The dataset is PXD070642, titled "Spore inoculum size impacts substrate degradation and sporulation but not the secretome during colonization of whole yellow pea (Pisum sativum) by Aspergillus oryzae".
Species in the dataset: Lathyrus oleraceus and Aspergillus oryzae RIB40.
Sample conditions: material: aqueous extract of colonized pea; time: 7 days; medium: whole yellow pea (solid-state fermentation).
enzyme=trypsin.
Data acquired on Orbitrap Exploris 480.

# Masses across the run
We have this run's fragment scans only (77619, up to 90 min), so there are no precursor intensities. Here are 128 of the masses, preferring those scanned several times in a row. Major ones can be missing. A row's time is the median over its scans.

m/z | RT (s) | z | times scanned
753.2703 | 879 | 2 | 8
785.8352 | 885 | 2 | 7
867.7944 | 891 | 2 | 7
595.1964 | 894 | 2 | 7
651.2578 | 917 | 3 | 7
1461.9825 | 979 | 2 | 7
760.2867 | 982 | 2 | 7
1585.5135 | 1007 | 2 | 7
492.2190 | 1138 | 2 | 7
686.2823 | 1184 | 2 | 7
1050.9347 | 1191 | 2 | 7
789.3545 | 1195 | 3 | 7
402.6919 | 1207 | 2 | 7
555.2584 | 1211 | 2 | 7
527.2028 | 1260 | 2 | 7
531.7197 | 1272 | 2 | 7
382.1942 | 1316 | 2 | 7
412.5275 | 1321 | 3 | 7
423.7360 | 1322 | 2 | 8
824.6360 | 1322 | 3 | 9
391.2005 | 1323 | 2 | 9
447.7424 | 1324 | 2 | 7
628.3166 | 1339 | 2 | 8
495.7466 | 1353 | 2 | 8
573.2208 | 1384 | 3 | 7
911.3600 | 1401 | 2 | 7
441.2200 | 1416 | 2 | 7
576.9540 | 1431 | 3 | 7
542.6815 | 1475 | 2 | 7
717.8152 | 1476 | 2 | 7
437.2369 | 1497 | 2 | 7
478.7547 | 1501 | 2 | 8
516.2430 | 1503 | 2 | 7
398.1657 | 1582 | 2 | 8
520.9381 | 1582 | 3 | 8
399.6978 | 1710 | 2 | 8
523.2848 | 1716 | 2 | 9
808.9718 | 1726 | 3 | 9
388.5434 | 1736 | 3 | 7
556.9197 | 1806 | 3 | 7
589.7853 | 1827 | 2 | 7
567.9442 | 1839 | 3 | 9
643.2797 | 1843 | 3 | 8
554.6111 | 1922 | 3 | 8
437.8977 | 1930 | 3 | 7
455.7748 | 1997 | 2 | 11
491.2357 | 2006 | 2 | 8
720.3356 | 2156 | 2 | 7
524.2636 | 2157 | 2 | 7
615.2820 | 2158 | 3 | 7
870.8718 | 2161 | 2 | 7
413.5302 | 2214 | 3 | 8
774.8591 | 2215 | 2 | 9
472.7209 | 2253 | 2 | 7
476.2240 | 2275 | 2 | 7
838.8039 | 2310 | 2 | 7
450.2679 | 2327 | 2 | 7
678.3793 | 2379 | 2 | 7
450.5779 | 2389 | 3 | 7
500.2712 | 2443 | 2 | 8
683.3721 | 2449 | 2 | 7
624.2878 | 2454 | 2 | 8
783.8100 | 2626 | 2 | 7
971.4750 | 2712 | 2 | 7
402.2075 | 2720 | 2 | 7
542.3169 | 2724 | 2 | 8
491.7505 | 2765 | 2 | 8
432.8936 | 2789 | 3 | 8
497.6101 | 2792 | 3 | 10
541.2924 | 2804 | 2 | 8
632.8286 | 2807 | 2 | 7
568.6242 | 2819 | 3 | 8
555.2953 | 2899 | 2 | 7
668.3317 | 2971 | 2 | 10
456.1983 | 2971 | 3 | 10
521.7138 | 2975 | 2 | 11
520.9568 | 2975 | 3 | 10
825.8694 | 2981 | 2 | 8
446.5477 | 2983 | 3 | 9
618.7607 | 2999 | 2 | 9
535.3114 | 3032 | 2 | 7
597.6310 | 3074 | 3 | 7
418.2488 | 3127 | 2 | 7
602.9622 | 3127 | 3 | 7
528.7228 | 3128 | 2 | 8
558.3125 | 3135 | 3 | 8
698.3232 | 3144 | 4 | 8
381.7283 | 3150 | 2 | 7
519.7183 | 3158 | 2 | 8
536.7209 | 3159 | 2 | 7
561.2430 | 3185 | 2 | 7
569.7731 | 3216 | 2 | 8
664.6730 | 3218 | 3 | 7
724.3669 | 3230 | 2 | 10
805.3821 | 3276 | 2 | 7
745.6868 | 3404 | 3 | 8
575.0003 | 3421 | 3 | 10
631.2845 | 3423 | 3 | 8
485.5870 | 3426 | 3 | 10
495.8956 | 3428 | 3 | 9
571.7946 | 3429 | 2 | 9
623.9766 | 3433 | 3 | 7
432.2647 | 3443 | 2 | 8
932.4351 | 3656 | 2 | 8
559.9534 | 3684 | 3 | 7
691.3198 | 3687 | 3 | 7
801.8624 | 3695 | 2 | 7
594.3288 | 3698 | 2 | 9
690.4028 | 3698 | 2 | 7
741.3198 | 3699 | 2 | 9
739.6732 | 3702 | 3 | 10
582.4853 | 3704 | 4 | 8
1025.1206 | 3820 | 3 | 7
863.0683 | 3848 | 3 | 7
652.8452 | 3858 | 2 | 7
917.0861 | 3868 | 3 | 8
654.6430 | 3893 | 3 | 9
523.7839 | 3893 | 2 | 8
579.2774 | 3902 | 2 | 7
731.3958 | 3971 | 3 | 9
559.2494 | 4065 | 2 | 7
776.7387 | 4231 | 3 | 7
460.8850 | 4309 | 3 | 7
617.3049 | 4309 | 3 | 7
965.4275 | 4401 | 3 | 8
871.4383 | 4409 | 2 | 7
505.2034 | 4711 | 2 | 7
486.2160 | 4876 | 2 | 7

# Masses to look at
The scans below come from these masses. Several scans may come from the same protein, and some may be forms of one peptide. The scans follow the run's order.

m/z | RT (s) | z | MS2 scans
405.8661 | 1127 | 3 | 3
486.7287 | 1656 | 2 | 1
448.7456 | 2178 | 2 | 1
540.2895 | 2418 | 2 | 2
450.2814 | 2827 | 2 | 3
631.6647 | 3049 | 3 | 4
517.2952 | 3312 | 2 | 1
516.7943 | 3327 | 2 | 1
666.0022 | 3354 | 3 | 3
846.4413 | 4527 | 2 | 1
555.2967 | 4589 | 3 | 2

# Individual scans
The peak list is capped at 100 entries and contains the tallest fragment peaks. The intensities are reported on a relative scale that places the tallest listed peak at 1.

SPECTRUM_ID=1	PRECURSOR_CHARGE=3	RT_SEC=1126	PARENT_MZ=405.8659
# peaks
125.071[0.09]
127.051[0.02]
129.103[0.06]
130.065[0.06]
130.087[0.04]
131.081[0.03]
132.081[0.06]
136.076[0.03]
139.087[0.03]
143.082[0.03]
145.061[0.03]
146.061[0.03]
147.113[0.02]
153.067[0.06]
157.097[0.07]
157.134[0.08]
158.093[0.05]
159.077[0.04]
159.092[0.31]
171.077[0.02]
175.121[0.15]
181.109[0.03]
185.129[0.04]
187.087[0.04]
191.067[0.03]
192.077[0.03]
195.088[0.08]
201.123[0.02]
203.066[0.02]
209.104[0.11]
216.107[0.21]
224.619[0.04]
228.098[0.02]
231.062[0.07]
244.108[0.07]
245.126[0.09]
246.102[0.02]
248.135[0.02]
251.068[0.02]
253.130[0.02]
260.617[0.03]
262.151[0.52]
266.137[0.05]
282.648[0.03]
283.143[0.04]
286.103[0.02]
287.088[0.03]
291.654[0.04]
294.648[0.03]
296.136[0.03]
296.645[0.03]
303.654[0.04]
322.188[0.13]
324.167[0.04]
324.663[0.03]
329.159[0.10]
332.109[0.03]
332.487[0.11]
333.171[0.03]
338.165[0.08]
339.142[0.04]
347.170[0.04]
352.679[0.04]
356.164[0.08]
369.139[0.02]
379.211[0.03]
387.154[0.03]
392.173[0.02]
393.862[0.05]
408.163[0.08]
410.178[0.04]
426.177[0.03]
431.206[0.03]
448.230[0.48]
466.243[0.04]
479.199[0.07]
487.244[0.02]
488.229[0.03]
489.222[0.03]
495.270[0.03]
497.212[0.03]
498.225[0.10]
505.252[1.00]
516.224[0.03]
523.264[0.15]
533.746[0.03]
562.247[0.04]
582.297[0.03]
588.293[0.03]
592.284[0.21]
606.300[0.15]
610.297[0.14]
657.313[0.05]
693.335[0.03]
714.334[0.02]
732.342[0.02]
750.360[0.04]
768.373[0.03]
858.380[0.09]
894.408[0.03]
Annotated peaks:
* 175.121 = y(1)
* 262.151 = y(2)
* 448.230 = y(3)
* 224.619 = y(3)++
* 505.252 = y(4)
* 253.130 = y(4)++
* 606.300 = y(5)
* 303.654 = y(5)++
* 693.335 = y(6)
* 347.170 = y(6)++
* 750.360 = y(7)
* 894.408 = y(9)
* 185.129 = b(2)
* 322.188 = b(3)
* 379.211 = b(4)
* 466.243 = b(5)
* 523.264 = b(6)
* 610.297 = b(7)
* 768.373 = b(9)
* 158.093 = y(1)-NH3
* 245.126 = y(2)-NH3
* 431.206 = y(3)-NH3
* 216.107 = y(3)-NH3++
* 487.244 = y(4)-H2O
* 488.229 = y(4)-NH3
* 588.293 = y(5)-H2O
* 294.648 = y(5)-H2O++
* 338.165 = y(6)-H2O++
* 732.342 = y(7)-H2O
* 592.284 = b(7)-H2O
* 296.645 = b(7)-H2O++
* 157.134 = a(2)
* 495.270 = a(6)
* 582.297 = a(7)
* 127.051 = int GS-H2O
* 131.081 = int TG-CO
* 145.061 = int GS
* 159.077 = int TG
* 181.109 = int AH-CO
* 195.088 = int HG
* 209.104 = int AH
* 244.108 = int GW
* 339.142 = int HGSG
* 159.092 = Imm-W
Suggested sequence: IAHGSGSTGWSR (99%)
Protein: DNA, SC009 (AO090009000086, Q2UV18)

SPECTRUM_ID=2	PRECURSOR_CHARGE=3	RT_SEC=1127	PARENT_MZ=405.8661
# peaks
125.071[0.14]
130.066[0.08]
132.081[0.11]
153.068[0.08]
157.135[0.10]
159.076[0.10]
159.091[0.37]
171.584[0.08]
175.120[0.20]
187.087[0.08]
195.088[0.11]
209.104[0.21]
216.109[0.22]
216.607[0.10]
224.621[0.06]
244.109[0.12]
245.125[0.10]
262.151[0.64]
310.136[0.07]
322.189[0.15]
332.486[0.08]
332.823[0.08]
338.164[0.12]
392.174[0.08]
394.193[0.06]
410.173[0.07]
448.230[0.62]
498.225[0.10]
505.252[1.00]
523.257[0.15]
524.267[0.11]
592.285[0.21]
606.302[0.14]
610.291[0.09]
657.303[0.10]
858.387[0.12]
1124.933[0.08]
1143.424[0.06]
Same precursor as scan 1 and at about the same time. Recurring here: scan 1's b(6), b(7), y(1), y(2), y(3), y(3)++, y(4) and y(5).
Annotated peaks:
* 175.120 = y(1)
* 262.151 = y(2)
* 448.230 = y(3)
* 224.621 = y(3)++
* 505.252 = y(4)
* 606.302 = y(5)
* 322.189 = b(3)
* 523.257 = b(6)
* 610.291 = b(7)
* 245.125 = y(2)-NH3
* 216.109 = y(3)-NH3++
* 338.164 = y(6)-H2O++
* 592.285 = b(7)-H2O
* 157.135 = a(2)
* 159.076 = int TG
* 195.088 = int HG
* 209.104 = int AH
* 244.109 = int GW
* 159.091 = Imm-W
Suggested sequence: IAHGSGSTGWSR (99%)
Protein: DNA, SC009 (AO090009000086, Q2UV18)

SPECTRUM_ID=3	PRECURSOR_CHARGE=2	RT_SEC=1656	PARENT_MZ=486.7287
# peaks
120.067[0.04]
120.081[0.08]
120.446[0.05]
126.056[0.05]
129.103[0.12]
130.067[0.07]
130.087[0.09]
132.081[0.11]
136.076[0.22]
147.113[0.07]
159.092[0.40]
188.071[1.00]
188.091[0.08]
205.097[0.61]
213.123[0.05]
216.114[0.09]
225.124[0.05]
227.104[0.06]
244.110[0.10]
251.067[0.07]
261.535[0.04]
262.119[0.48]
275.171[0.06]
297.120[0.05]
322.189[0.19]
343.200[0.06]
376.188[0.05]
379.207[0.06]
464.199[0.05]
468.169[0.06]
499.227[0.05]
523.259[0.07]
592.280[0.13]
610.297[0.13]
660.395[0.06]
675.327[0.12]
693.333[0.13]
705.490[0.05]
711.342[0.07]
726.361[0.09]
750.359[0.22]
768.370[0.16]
Relative to scan 1, the neutral mass is about 243.13 Da lighter. The peaks in common include that scan's b(3), b(4), b(6), b(7) and b(9). Shifted by that mass: scan 1's y(3) to 205.097 (y(1) here), y(4) to 262.119 (y(2) here).
Annotated peaks:
* 205.097 = y(1)
* 262.119 = y(2)
* 322.189 = b(3)
* 379.207 = b(4)
* 523.259 = b(6)
* 610.297 = b(7)
* 711.342 = b(8)
* 768.370 = b(9)
* 244.110 = y(2)-H2O
* 592.280 = b(7)-H2O
* 693.333 = b(8)-H2O
* 750.359 = b(9)-H2O
* 159.092 = Imm-W
Suggested sequence: IAHGSGSTGW (99%)
Protein: DNA, SC009 (AO090009000086, Q2UV18)

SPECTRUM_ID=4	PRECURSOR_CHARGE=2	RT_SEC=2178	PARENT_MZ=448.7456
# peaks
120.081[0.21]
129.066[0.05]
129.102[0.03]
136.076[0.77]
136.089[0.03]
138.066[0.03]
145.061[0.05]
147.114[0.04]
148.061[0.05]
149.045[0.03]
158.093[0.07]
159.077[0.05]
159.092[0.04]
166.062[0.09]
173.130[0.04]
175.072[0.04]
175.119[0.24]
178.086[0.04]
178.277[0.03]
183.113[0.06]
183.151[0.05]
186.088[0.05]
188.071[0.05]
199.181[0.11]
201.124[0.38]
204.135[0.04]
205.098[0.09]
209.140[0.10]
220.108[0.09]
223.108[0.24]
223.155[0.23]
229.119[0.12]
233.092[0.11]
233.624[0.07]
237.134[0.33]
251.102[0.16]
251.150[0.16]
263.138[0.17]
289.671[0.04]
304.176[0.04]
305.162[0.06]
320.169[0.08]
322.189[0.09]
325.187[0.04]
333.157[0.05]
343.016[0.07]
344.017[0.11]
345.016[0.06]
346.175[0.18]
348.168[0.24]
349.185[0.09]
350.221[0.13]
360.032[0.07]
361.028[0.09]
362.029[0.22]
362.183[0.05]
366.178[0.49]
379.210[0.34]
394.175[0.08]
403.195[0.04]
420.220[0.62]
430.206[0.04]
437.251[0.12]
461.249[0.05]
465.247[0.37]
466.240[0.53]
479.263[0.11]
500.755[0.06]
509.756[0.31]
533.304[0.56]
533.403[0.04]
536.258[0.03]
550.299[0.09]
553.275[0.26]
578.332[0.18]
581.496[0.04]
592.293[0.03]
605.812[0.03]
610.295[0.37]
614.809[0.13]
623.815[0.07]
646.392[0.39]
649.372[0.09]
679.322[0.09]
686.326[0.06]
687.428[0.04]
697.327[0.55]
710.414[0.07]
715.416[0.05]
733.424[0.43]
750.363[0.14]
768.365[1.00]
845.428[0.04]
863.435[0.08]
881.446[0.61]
Annotated peaks:
* 175.119 = y(1)
* 349.185 = y(3)
* 420.220 = y(4)
* 533.304 = y(5)
* 646.392 = y(6)
* 733.424 = y(7)
* 251.102 = b(2)
* 158.093 = y(1)-NH3
* 403.195 = y(4)-NH3
* 715.416 = y(7)-H2O
* 233.092 = b(2)-H2O
* 346.175 = b(3)-H2O
* 223.108 = a(2)
* 136.076 = Imm-Y
Suggested sequence: YSLIASSR (95%)
Protein: DNA, SC009 (AO090009000086, Q2UV18)
Likely co-fragmented peptide: VEVHIASGSSGFR, charge 3, m/z 449.23; its peaks: b(2) 229.119, y(2) 322.189, y(3) 379.210, b(4) 465.247, y(4) 466.240, y(5) 553.275, b(5) 578.332, y(6) 610.295, b(6) 649.372, y(7) 697.327, y(8) 768.365, y(9) 881.446

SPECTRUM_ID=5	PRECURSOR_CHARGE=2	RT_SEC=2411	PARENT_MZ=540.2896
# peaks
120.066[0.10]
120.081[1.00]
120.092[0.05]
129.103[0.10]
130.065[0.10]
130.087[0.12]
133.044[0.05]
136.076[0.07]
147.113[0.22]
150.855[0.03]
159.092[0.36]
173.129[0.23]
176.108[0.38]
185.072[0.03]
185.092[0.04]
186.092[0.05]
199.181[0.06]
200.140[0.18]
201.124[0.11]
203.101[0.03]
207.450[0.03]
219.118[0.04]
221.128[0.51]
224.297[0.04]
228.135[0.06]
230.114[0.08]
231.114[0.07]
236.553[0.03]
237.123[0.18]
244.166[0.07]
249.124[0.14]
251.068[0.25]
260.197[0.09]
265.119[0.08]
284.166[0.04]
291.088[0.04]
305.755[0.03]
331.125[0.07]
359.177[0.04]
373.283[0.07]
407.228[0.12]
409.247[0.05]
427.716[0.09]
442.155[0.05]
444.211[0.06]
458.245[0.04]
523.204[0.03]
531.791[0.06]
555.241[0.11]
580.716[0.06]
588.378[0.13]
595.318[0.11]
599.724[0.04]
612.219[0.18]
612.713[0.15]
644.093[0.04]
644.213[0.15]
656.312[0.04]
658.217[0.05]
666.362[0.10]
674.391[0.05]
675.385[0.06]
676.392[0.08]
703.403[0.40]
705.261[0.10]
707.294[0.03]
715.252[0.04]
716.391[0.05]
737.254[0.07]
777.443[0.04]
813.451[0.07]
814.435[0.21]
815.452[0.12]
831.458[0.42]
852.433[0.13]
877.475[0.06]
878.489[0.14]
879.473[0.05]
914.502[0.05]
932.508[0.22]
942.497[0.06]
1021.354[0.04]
Annotated peaks:
* 147.113 = y(1)
* 260.197 = y(2)
* 373.283 = y(3)
* 244.166 = y(4)++
* 588.378 = y(5)
* 703.403 = y(6)
* 831.458 = y(7)
* 932.508 = y(8)
* 249.124 = b(2)
* 707.294 = b(6)
* 129.103 = y(1)-H2O
* 130.087 = y(1)-NH3
* 813.451 = y(7)-H2O
* 814.435 = y(7)-NH3
* 407.228 = y(7)-H2O++
* 914.502 = y(8)-H2O
* 458.245 = y(8)-NH3++
* 231.114 = b(2)-H2O
* 359.177 = b(3)-H2O
* 221.128 = a(2)
* 200.140 = int NL-CO
* 228.135 = int NL
* 230.114 = int TQ
* 331.125 = int DTN
* 444.211 = int DTNL
* 120.081 = Imm-F
Suggested sequence: FTQDTNLLK (99%)
Protein: DNA, SC009 (AO090009000086, Q2UV18)

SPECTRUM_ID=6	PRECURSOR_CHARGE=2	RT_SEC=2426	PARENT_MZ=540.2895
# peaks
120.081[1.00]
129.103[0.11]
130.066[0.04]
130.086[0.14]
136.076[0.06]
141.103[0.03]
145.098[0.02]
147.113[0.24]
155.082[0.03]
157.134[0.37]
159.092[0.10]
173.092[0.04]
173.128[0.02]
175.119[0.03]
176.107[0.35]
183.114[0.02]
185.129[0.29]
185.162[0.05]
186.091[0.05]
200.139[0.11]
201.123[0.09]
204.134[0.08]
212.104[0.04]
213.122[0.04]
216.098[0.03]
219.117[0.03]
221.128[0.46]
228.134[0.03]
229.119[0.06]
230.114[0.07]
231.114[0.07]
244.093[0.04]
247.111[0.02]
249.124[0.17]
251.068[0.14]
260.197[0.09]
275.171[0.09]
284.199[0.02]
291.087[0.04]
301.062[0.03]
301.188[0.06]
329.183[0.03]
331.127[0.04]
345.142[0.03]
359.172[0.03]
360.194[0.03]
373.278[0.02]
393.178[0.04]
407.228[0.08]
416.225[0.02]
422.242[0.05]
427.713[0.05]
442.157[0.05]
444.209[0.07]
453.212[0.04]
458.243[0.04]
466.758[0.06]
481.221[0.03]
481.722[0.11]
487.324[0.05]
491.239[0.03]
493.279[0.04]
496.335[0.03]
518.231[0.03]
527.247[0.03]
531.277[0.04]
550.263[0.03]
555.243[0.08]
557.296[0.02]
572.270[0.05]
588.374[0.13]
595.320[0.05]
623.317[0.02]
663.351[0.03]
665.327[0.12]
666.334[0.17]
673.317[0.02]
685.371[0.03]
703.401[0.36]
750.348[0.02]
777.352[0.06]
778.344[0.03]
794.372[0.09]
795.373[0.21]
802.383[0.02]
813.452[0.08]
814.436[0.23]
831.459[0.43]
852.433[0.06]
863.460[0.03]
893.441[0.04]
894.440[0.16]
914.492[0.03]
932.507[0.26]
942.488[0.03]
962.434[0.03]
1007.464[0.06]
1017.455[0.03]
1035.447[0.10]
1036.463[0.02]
Same precursor as scan 5 and at about the same time. Shared peaks include that scan's b(2), y(1), y(2), y(3), y(5), y(6), y(7) and y(8).
Annotated peaks:
* 147.113 = y(1)
* 260.197 = y(2)
* 373.278 = y(3)
* 487.324 = y(4)
* 588.374 = y(5)
* 703.401 = y(6)
* 831.459 = y(7)
* 932.507 = y(8)
* 466.758 = y(8)++
* 249.124 = b(2)
* 129.103 = y(1)-H2O
* 130.086 = y(1)-NH3
* 813.452 = y(7)-H2O
* 814.436 = y(7)-NH3
* 407.228 = y(7)-H2O++
* 914.492 = y(8)-H2O
* 458.243 = y(8)-NH3++
* 231.114 = b(2)-H2O
* 359.172 = b(3)-H2O
* 802.383 = b(7)-H2O
* 221.128 = a(2)
* 200.139 = int NL-CO
* 212.104 = int TQ-H2O
* 216.098 = int TN
* 228.134 = int NL
* 230.114 = int TQ
* 244.093 = int QD
* 329.183 = int TNL
* 331.127 = int DTN
* 345.142 = int TQD
* 444.209 = int DTNL
* 120.081 = Imm-F
Suggested sequence: FTQDTNLLK (99%)
Protein: DNA, SC009 (AO090009000086, Q2UV18)

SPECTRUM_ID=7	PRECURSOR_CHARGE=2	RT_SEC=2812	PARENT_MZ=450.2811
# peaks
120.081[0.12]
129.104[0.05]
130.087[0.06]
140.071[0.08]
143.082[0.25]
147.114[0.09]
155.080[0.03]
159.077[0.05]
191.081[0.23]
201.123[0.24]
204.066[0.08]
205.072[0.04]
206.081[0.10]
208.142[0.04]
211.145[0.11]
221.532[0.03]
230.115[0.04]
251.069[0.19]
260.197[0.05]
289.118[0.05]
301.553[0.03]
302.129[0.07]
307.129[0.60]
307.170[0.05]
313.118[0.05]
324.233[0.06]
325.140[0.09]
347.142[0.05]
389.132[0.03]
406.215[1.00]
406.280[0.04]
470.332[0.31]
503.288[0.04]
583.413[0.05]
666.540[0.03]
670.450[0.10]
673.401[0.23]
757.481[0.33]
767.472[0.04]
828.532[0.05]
Annotated peaks:
* 147.114 = y(1)
* 260.197 = y(2)
* 470.332 = y(4)
* 583.413 = y(5)
* 670.450 = y(6)
* 757.481 = y(7)
* 828.532 = y(8)
* 143.082 = b(2)
* 230.115 = b(3)
* 129.104 = y(1)-H2O
* 130.087 = y(1)-NH3
Suggested sequence: AASSLPLIK (99%)
Protein: DNA, SC009 (AO090009000086, Q2UV18)

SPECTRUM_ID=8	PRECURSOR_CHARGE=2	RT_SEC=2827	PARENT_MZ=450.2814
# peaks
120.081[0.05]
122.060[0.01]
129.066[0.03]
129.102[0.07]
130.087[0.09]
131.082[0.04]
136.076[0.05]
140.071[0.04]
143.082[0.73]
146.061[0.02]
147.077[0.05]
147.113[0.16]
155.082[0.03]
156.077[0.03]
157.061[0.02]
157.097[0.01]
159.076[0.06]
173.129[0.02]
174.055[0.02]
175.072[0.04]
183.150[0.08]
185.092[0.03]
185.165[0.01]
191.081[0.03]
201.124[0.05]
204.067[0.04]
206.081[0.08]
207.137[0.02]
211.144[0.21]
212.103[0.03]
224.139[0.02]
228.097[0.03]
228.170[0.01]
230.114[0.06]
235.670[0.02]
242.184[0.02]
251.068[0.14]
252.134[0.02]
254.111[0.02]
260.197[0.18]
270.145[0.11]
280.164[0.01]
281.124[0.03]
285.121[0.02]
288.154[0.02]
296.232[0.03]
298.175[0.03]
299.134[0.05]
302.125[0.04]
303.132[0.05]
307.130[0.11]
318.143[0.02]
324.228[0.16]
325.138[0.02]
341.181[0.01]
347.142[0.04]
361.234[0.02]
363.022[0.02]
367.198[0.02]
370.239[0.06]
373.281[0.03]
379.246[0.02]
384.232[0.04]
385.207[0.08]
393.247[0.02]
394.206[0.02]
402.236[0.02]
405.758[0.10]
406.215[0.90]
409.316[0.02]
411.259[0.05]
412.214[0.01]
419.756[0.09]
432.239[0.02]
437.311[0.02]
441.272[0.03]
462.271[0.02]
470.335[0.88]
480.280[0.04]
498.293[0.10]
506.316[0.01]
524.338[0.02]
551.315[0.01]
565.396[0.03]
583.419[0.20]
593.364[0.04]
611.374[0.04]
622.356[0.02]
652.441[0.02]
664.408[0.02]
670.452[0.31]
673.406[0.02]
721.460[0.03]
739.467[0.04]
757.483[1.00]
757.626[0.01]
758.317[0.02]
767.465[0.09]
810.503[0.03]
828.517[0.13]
Same precursor as scan 7 and at about the same time. The peaks in common include that scan's b(3), y(1), y(2), y(4), y(5), y(6), y(7) and y(8).
Annotated peaks:
* 147.113 = y(1)
* 260.197 = y(2)
* 373.281 = y(3)
* 470.335 = y(4)
* 235.670 = y(4)++
* 583.419 = y(5)
* 670.452 = y(6)
* 757.483 = y(7)
* 379.246 = y(7)++
* 828.517 = y(8)
* 143.082 = b(2)
* 230.114 = b(3)
* 129.102 = y(1)-H2O
* 130.087 = y(1)-NH3
* 652.441 = y(6)-H2O
* 739.467 = y(7)-H2O
* 370.239 = y(7)-H2O++
* 810.503 = y(8)-H2O
* 405.758 = y(8)-H2O++
* 212.103 = b(3)-H2O
* 299.134 = b(4)-H2O
* 622.356 = b(7)-H2O
* 441.272 = precursor-H2O++
* 131.082 = int AS-CO
* 147.077 = int SS-CO
* 157.061 = int SS-H2O
* 159.076 = int AS
* 173.129 = int SL-CO
* 175.072 = int SS
* 183.150 = int LP-CO
* 201.124 = int SL
* 211.144 = int LP
* 270.145 = int SSL-H2O
* 280.164 = int SLP-H2O
* 288.154 = int SSL
* 298.175 = int SLP
* 324.228 = int LPL
* 385.207 = int SSLP
* 411.259 = int SLPL
* 437.311 = int LPLI
Suggested sequence: AASSLPLIK (99%)
Protein: DNA, SC009 (AO090009000086, Q2UV18)

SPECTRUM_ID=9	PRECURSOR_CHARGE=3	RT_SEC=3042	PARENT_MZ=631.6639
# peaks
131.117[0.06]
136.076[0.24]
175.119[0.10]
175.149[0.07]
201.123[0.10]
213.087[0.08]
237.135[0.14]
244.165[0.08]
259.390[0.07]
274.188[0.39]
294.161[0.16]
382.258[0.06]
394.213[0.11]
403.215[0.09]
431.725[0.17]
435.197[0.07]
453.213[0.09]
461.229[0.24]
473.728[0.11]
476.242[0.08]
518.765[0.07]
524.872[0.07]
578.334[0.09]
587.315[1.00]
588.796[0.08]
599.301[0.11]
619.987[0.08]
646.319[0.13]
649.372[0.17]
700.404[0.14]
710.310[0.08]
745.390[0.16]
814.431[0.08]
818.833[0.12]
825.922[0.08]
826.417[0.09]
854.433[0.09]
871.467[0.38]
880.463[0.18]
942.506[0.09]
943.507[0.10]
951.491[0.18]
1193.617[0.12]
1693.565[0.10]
Annotated peaks:
* 175.119 = y(1)
* 274.188 = y(2)
* 587.315 = y(5)
* 294.161 = y(5)++
* 700.404 = y(6)
* 814.431 = y(7)
* 871.467 = y(8)
* 942.506 = y(9)
* 237.135 = b(2)
* 578.334 = b(5)
* 649.372 = b(6)
* 880.463 = b(9)
* 951.491 = b(10)
* 476.242 = b(10)++
* 854.433 = y(8)-NH3
* 403.215 = b(8)-H2O++
* 431.725 = b(9)-H2O++
* 588.796 = b(13)-NH3++
* 943.507 = y(9) 13C
Suggested sequence: VHLDLASSGAAGNLPTDVR (99%)
Protein: DNA, SC009 (AO090009000086, Q2UV18)

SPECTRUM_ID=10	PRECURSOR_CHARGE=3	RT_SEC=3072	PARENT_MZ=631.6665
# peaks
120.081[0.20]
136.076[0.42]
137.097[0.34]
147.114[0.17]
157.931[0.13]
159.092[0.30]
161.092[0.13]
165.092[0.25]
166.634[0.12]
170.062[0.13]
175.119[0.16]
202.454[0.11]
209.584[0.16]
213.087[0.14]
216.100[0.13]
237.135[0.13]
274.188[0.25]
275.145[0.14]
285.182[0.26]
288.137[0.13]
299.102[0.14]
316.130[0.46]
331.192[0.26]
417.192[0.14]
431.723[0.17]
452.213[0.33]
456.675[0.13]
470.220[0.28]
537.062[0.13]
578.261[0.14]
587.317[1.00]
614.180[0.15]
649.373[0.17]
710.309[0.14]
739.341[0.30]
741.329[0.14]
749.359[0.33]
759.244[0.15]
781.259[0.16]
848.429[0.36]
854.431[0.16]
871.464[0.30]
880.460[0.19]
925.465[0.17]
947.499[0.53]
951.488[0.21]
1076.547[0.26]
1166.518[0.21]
Same precursor as scan 9. Shared peaks include that scan's b(2), b(6), b(9), b(10), y(1), y(2), y(5) and y(8).
Annotated peaks:
* 175.119 = y(1)
* 274.188 = y(2)
* 587.317 = y(5)
* 871.464 = y(8)
* 237.135 = b(2)
* 649.373 = b(6)
* 880.460 = b(9)
* 951.488 = b(10)
* 854.431 = y(8)-NH3
* 925.465 = y(9)-NH3
* 431.723 = b(9)-H2O++
* 216.100 = int SGA
Suggested sequence: VHLDLASSGAAGNLPTDVR (90%)
Protein: DNA, SC009 (AO090009000086, Q2UV18)

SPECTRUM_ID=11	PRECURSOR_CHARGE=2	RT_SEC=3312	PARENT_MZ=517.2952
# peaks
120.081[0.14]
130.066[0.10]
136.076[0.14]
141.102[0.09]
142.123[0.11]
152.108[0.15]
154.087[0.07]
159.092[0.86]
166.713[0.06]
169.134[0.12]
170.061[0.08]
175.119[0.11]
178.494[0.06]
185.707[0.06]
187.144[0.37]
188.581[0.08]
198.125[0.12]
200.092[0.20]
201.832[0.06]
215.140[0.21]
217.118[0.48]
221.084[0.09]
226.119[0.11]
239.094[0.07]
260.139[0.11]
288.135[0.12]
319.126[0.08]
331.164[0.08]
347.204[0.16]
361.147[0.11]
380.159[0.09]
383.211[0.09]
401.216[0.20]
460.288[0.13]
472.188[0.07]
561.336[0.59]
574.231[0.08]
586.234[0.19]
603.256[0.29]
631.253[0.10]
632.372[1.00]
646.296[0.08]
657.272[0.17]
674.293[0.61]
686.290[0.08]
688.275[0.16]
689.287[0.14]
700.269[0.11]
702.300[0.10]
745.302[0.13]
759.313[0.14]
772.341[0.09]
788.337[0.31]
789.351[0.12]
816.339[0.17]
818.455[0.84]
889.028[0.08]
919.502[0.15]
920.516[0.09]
Annotated peaks:
* 175.119 = y(1)
* 347.204 = y(3)
* 460.288 = y(4)
* 561.336 = y(5)
* 632.372 = y(6)
* 818.455 = y(7)
* 919.502 = y(8)
* 215.140 = b(2)
* 401.216 = b(3)
* 383.211 = b(3)-H2O
* 187.144 = a(2)
* 260.139 = int TW-CO
* 288.135 = int TW
* 159.092 = Imm-W
Suggested sequence: LTWATITAR picked at isotope +1 (99%)
Protein: DNA, SC009 (AO090009000086, Q2UV18)

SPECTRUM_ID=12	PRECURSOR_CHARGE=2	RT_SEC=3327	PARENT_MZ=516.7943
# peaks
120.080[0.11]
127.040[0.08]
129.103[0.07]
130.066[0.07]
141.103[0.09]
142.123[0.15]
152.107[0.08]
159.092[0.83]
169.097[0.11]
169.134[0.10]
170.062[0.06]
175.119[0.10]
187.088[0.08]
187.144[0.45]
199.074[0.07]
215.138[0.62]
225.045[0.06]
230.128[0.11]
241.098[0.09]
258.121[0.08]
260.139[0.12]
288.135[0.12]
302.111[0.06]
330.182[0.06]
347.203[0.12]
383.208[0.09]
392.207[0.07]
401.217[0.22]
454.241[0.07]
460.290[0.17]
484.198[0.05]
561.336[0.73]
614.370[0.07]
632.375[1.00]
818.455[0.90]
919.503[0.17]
Annotated peaks:
* 175.119 = y(1)
* 347.203 = y(3)
* 460.290 = y(4)
* 561.336 = y(5)
* 632.375 = y(6)
* 818.455 = y(7)
* 919.503 = y(8)
* 215.138 = b(2)
* 401.217 = b(3)
* 330.182 = y(3)-NH3
* 614.370 = y(6)-H2O
* 383.208 = b(3)-H2O
* 454.241 = b(4)-H2O
* 187.144 = a(2)
* 260.139 = int TW-CO
* 288.135 = int TW
* 159.092 = Imm-W
Suggested sequence: LTWATITAR (99%)
Protein: DNA, SC009 (AO090009000086, Q2UV18)

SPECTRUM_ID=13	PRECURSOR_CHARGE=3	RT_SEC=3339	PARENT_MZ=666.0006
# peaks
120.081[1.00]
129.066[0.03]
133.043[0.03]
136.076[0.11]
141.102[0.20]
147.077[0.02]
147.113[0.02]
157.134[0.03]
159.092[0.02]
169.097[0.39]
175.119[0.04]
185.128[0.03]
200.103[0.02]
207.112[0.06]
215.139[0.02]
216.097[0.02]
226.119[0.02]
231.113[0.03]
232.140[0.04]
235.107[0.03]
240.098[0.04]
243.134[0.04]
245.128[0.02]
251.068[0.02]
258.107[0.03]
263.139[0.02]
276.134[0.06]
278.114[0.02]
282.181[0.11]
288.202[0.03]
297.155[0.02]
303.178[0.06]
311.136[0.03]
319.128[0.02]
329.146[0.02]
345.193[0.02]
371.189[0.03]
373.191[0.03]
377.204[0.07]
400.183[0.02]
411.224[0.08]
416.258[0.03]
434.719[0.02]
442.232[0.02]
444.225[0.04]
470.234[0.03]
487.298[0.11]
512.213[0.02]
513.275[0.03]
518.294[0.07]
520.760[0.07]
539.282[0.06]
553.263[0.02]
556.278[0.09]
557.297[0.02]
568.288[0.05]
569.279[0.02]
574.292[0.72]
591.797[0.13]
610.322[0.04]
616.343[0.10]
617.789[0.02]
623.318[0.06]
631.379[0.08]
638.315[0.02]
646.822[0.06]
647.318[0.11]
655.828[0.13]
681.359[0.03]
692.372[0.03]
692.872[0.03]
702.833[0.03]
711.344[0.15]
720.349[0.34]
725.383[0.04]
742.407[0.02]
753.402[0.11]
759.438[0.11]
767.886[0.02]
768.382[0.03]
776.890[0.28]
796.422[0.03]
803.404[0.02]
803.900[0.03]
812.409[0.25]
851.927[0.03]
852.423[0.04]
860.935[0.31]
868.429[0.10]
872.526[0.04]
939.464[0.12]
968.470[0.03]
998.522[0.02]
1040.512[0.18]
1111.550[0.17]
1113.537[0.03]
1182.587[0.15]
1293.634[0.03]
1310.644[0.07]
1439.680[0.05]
Annotated peaks:
* 175.119 = y(1)
* 232.140 = y(2)
* 303.178 = y(3)
* 416.258 = y(4)
* 487.298 = y(5)
* 616.343 = y(6)
* 753.402 = y(7)
* 377.204 = y(7)++
* 868.429 = y(8)
* 434.719 = y(8)++
* 939.464 = y(9)
* 470.234 = y(9)++
* 1040.512 = y(10)
* 520.760 = y(10)++
* 1111.550 = y(11)
* 556.278 = y(11)++
* 1182.587 = y(12)
* 591.797 = y(12)++
* 1310.644 = y(13)
* 655.828 = y(13)++
* 1439.680 = y(14)
* 720.349 = y(14)++
* 776.890 = y(15)++
* 812.409 = y(16)++
* 860.935 = y(17)++
* 574.292 = y(17)+++
* 623.318 = y(18)+++
* 129.066 = b(2)
* 276.134 = b(3)
* 373.191 = b(4)
* 444.225 = b(5)
* 646.822 = y(13)-H2O++
* 647.318 = y(13)-NH3++
* 711.344 = y(14)-H2O++
* 767.886 = y(15)-H2O++
* 768.382 = y(15)-NH3++
* 803.404 = y(16)-H2O++
* 803.900 = y(16)-NH3++
* 851.927 = y(17)-H2O++
* 852.423 = y(17)-NH3++
* 345.193 = a(4)
* 141.102 = int PA-CO
* 157.134 = int AI-CO
* 169.097 = int PA
* 185.128 = int AI
* 200.103 = int QA
* 215.139 = int IE-CO
* 240.098 = int EQ-H2O
* 243.134 = int IE
* 245.128 = int FP
* 258.107 = int EQ
* 282.181 = int PAI
* 311.136 = int EQA-H2O
* 329.146 = int EQA
* 400.183 = int EQAA
* 411.224 = int PAIE
* 442.232 = int AIEQ
* 539.282 = int PAIEQ
* 610.322 = int PAIEQA
* 120.081 = Imm-F
Suggested sequence: AGFPAIEQAATADHEALAGR (99%)
Protein: DNA, SC009 (AO090009000086, Q2UV18)

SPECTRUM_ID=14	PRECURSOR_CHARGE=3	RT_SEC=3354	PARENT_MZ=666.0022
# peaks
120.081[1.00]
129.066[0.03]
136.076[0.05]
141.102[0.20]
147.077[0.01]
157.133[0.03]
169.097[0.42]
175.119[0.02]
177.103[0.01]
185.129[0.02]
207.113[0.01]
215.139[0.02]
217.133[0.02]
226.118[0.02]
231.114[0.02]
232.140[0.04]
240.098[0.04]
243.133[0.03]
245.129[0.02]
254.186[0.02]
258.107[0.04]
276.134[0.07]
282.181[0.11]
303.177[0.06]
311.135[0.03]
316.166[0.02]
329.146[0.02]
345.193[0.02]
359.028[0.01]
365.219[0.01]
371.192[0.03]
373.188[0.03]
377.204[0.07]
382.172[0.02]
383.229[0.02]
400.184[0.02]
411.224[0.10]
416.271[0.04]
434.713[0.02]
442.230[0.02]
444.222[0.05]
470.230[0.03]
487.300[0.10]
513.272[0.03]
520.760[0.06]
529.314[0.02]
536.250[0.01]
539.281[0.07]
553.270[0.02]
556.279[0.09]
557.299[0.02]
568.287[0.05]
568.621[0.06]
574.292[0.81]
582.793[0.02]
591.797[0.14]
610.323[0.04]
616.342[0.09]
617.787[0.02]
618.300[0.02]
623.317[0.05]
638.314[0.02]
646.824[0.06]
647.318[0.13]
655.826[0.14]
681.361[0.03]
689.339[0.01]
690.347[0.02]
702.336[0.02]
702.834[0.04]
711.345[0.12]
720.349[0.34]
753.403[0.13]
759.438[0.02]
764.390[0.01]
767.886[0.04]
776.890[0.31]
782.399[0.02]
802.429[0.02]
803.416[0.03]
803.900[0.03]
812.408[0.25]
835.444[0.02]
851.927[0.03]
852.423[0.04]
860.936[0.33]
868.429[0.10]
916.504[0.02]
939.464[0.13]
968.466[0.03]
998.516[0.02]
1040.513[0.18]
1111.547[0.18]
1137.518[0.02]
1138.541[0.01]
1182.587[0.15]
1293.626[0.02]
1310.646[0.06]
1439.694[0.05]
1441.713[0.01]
Same precursor as scan 13 and at about the same time. The peaks in common include that scan's y(13)++, y(14), y(14)++, y(15)++, y(16)++, y(17)++, y(17)+++ and y(18)+++.
Annotated peaks:
* 175.119 = y(1)
* 232.140 = y(2)
* 303.177 = y(3)
* 487.300 = y(5)
* 616.342 = y(6)
* 753.403 = y(7)
* 377.204 = y(7)++
* 868.429 = y(8)
* 434.713 = y(8)++
* 939.464 = y(9)
* 1040.513 = y(10)
* 520.760 = y(10)++
* 1111.547 = y(11)
* 556.279 = y(11)++
* 1182.587 = y(12)
* 591.797 = y(12)++
* 1310.646 = y(13)
* 655.826 = y(13)++
* 1439.694 = y(14)
* 720.349 = y(14)++
* 776.890 = y(15)++
* 812.408 = y(16)++
* 860.936 = y(17)++
* 574.292 = y(17)+++
* 623.317 = y(18)+++
* 129.066 = b(2)
* 276.134 = b(3)
* 373.188 = b(4)
* 444.222 = b(5)
* 582.793 = y(12)-H2O++
* 1293.626 = y(13)-NH3
* 646.824 = y(13)-H2O++
* 647.318 = y(13)-NH3++
* 711.345 = y(14)-H2O++
* 767.886 = y(15)-H2O++
* 803.900 = y(16)-NH3++
* 851.927 = y(17)-H2O++
* 852.423 = y(17)-NH3++
* 345.193 = a(4)
* 141.102 = int PA-CO
* 157.133 = int AI-CO
* 169.097 = int PA
* 185.129 = int AI
* 215.139 = int IE-CO
* 217.133 = int FP-CO
* 240.098 = int EQ-H2O
* 243.133 = int IE
* 245.129 = int FP
* 258.107 = int EQ
* 282.181 = int PAI
* 311.135 = int EQA-H2O
* 316.166 = int FPA
* 329.146 = int EQA
* 371.192 = int IEQ
* 400.184 = int EQAA
* 411.224 = int PAIE
* 442.230 = int AIEQ
* 539.281 = int PAIEQ
* 610.323 = int PAIEQA
* 120.081 = Imm-F
Suggested sequence: AGFPAIEQAATADHEALAGR (99%)
Protein: DNA, SC009 (AO090009000086, Q2UV18)

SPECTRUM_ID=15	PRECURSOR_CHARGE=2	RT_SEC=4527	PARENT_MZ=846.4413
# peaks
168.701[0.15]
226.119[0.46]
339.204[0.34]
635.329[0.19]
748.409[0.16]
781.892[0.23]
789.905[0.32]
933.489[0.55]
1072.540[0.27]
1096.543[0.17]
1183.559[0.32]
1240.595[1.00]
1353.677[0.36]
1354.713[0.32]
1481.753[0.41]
Annotated peaks:
* 748.409 = y(5)
* 933.489 = y(7)
* 1096.543 = y(8)
* 1183.559 = y(9)
* 1240.595 = y(10)
* 1353.677 = y(11)
* 1481.753 = y(12)
* 789.905 = y(13)++
* 339.204 = b(3)
* 226.119 = int PQ
Suggested sequence: LPQIGSYGQILEW[Dioxidation]R (85%) or something else (15%)
Protein: DNA, SC009 (AO090009000086, Q2UV18)

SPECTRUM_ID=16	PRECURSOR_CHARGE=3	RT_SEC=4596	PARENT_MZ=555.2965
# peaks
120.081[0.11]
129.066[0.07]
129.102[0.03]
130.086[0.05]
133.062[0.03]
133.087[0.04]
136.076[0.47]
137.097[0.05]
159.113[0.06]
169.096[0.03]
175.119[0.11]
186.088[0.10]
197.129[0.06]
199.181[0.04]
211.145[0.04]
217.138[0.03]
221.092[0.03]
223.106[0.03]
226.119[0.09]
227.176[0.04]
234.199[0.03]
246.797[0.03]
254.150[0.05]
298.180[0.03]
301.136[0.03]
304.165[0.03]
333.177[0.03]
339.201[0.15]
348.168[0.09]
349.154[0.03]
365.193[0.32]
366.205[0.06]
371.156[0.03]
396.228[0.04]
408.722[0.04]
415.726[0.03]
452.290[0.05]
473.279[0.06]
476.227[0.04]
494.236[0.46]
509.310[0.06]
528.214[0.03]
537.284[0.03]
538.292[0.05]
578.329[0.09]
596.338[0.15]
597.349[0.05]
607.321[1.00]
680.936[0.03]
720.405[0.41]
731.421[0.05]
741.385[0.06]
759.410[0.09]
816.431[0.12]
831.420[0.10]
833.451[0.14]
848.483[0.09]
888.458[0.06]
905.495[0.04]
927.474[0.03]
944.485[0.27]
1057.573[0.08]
Compared with scan 15, this peptide measures about 28.00 Da lighter. The peaks in common include that scan's b(3). Shifted by that mass: that scan's y(5) to 720.405, y(7) to 905.495.
Annotated peaks:
* 175.119 = y(1)
* 365.193 = y(2)
* 494.236 = y(3)
* 607.321 = y(4)
* 304.165 = y(4)++
* 720.405 = y(5)
* 905.495 = y(7)
* 211.145 = b(2)
* 339.201 = b(3)
* 452.290 = b(4)
* 509.310 = b(5)
* 596.338 = b(6)
* 759.410 = b(7)
* 816.431 = b(8)
* 944.485 = b(9)
* 1057.573 = b(10)
* 348.168 = y(2)-NH3
* 476.227 = y(3)-H2O
* 415.726 = y(6)-H2O++
* 888.458 = y(7)-NH3
* 578.329 = b(6)-H2O
* 741.385 = b(7)-H2O
* 927.474 = b(9)-NH3
* 186.088 = int GQ
* 199.181 = int IL-CO
* 221.092 = int YG
* 226.119 = int PQ
* 227.176 = int IL
* 349.154 = int YGQ
* 396.228 = int PQIG
* 136.076 = Imm-Y
Suggested sequence: LPQIGSYGQILEW[Trp->Kynurenin]R (85%) or something else (15%)
Protein: DNA, SC009 (AO090009000086, Q2UV18)

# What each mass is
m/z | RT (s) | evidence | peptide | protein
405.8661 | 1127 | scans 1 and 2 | IAHGSGSTGWSR | DNA, SC009 (Q2UV18)
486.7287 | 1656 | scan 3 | IAHGSGSTGW | DNA, SC009 (Q2UV18)
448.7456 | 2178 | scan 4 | YSLIASSR | DNA, SC009 (Q2UV18)
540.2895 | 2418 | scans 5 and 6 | FTQDTNLLK | DNA, SC009 (Q2UV18)
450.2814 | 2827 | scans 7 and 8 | AASSLPLIK | DNA, SC009 (Q2UV18)
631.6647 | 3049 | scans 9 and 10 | VHLDLASSGAAGNLPTDVR | DNA, SC009 (Q2UV18)
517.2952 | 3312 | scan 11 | LTWATITAR picked at isotope +1 | DNA, SC009 (Q2UV18)
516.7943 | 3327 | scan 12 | LTWATITAR | DNA, SC009 (Q2UV18)
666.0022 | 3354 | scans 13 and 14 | AGFPAIEQAATADHEALAGR | DNA, SC009 (Q2UV18)
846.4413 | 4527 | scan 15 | LPQIGSYGQILEW[Dioxidation]R | DNA, SC009 (Q2UV18)
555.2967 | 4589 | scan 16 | LPQIGSYGQILEW[Trp->Kynurenin]R | DNA, SC009 (Q2UV18)

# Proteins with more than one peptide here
- Scans 1, 2, 3, 4, 5, 6, 7, 8, 9, 10, 11, 12, 13, 14, 15 and 16: 9 peptides of DNA, SC009 (AO090009000086, Q2UV18). These scans cover residues 3-41, 65-72, 191-199, 286-308, 353-364 and 466-474 of its 513 residues.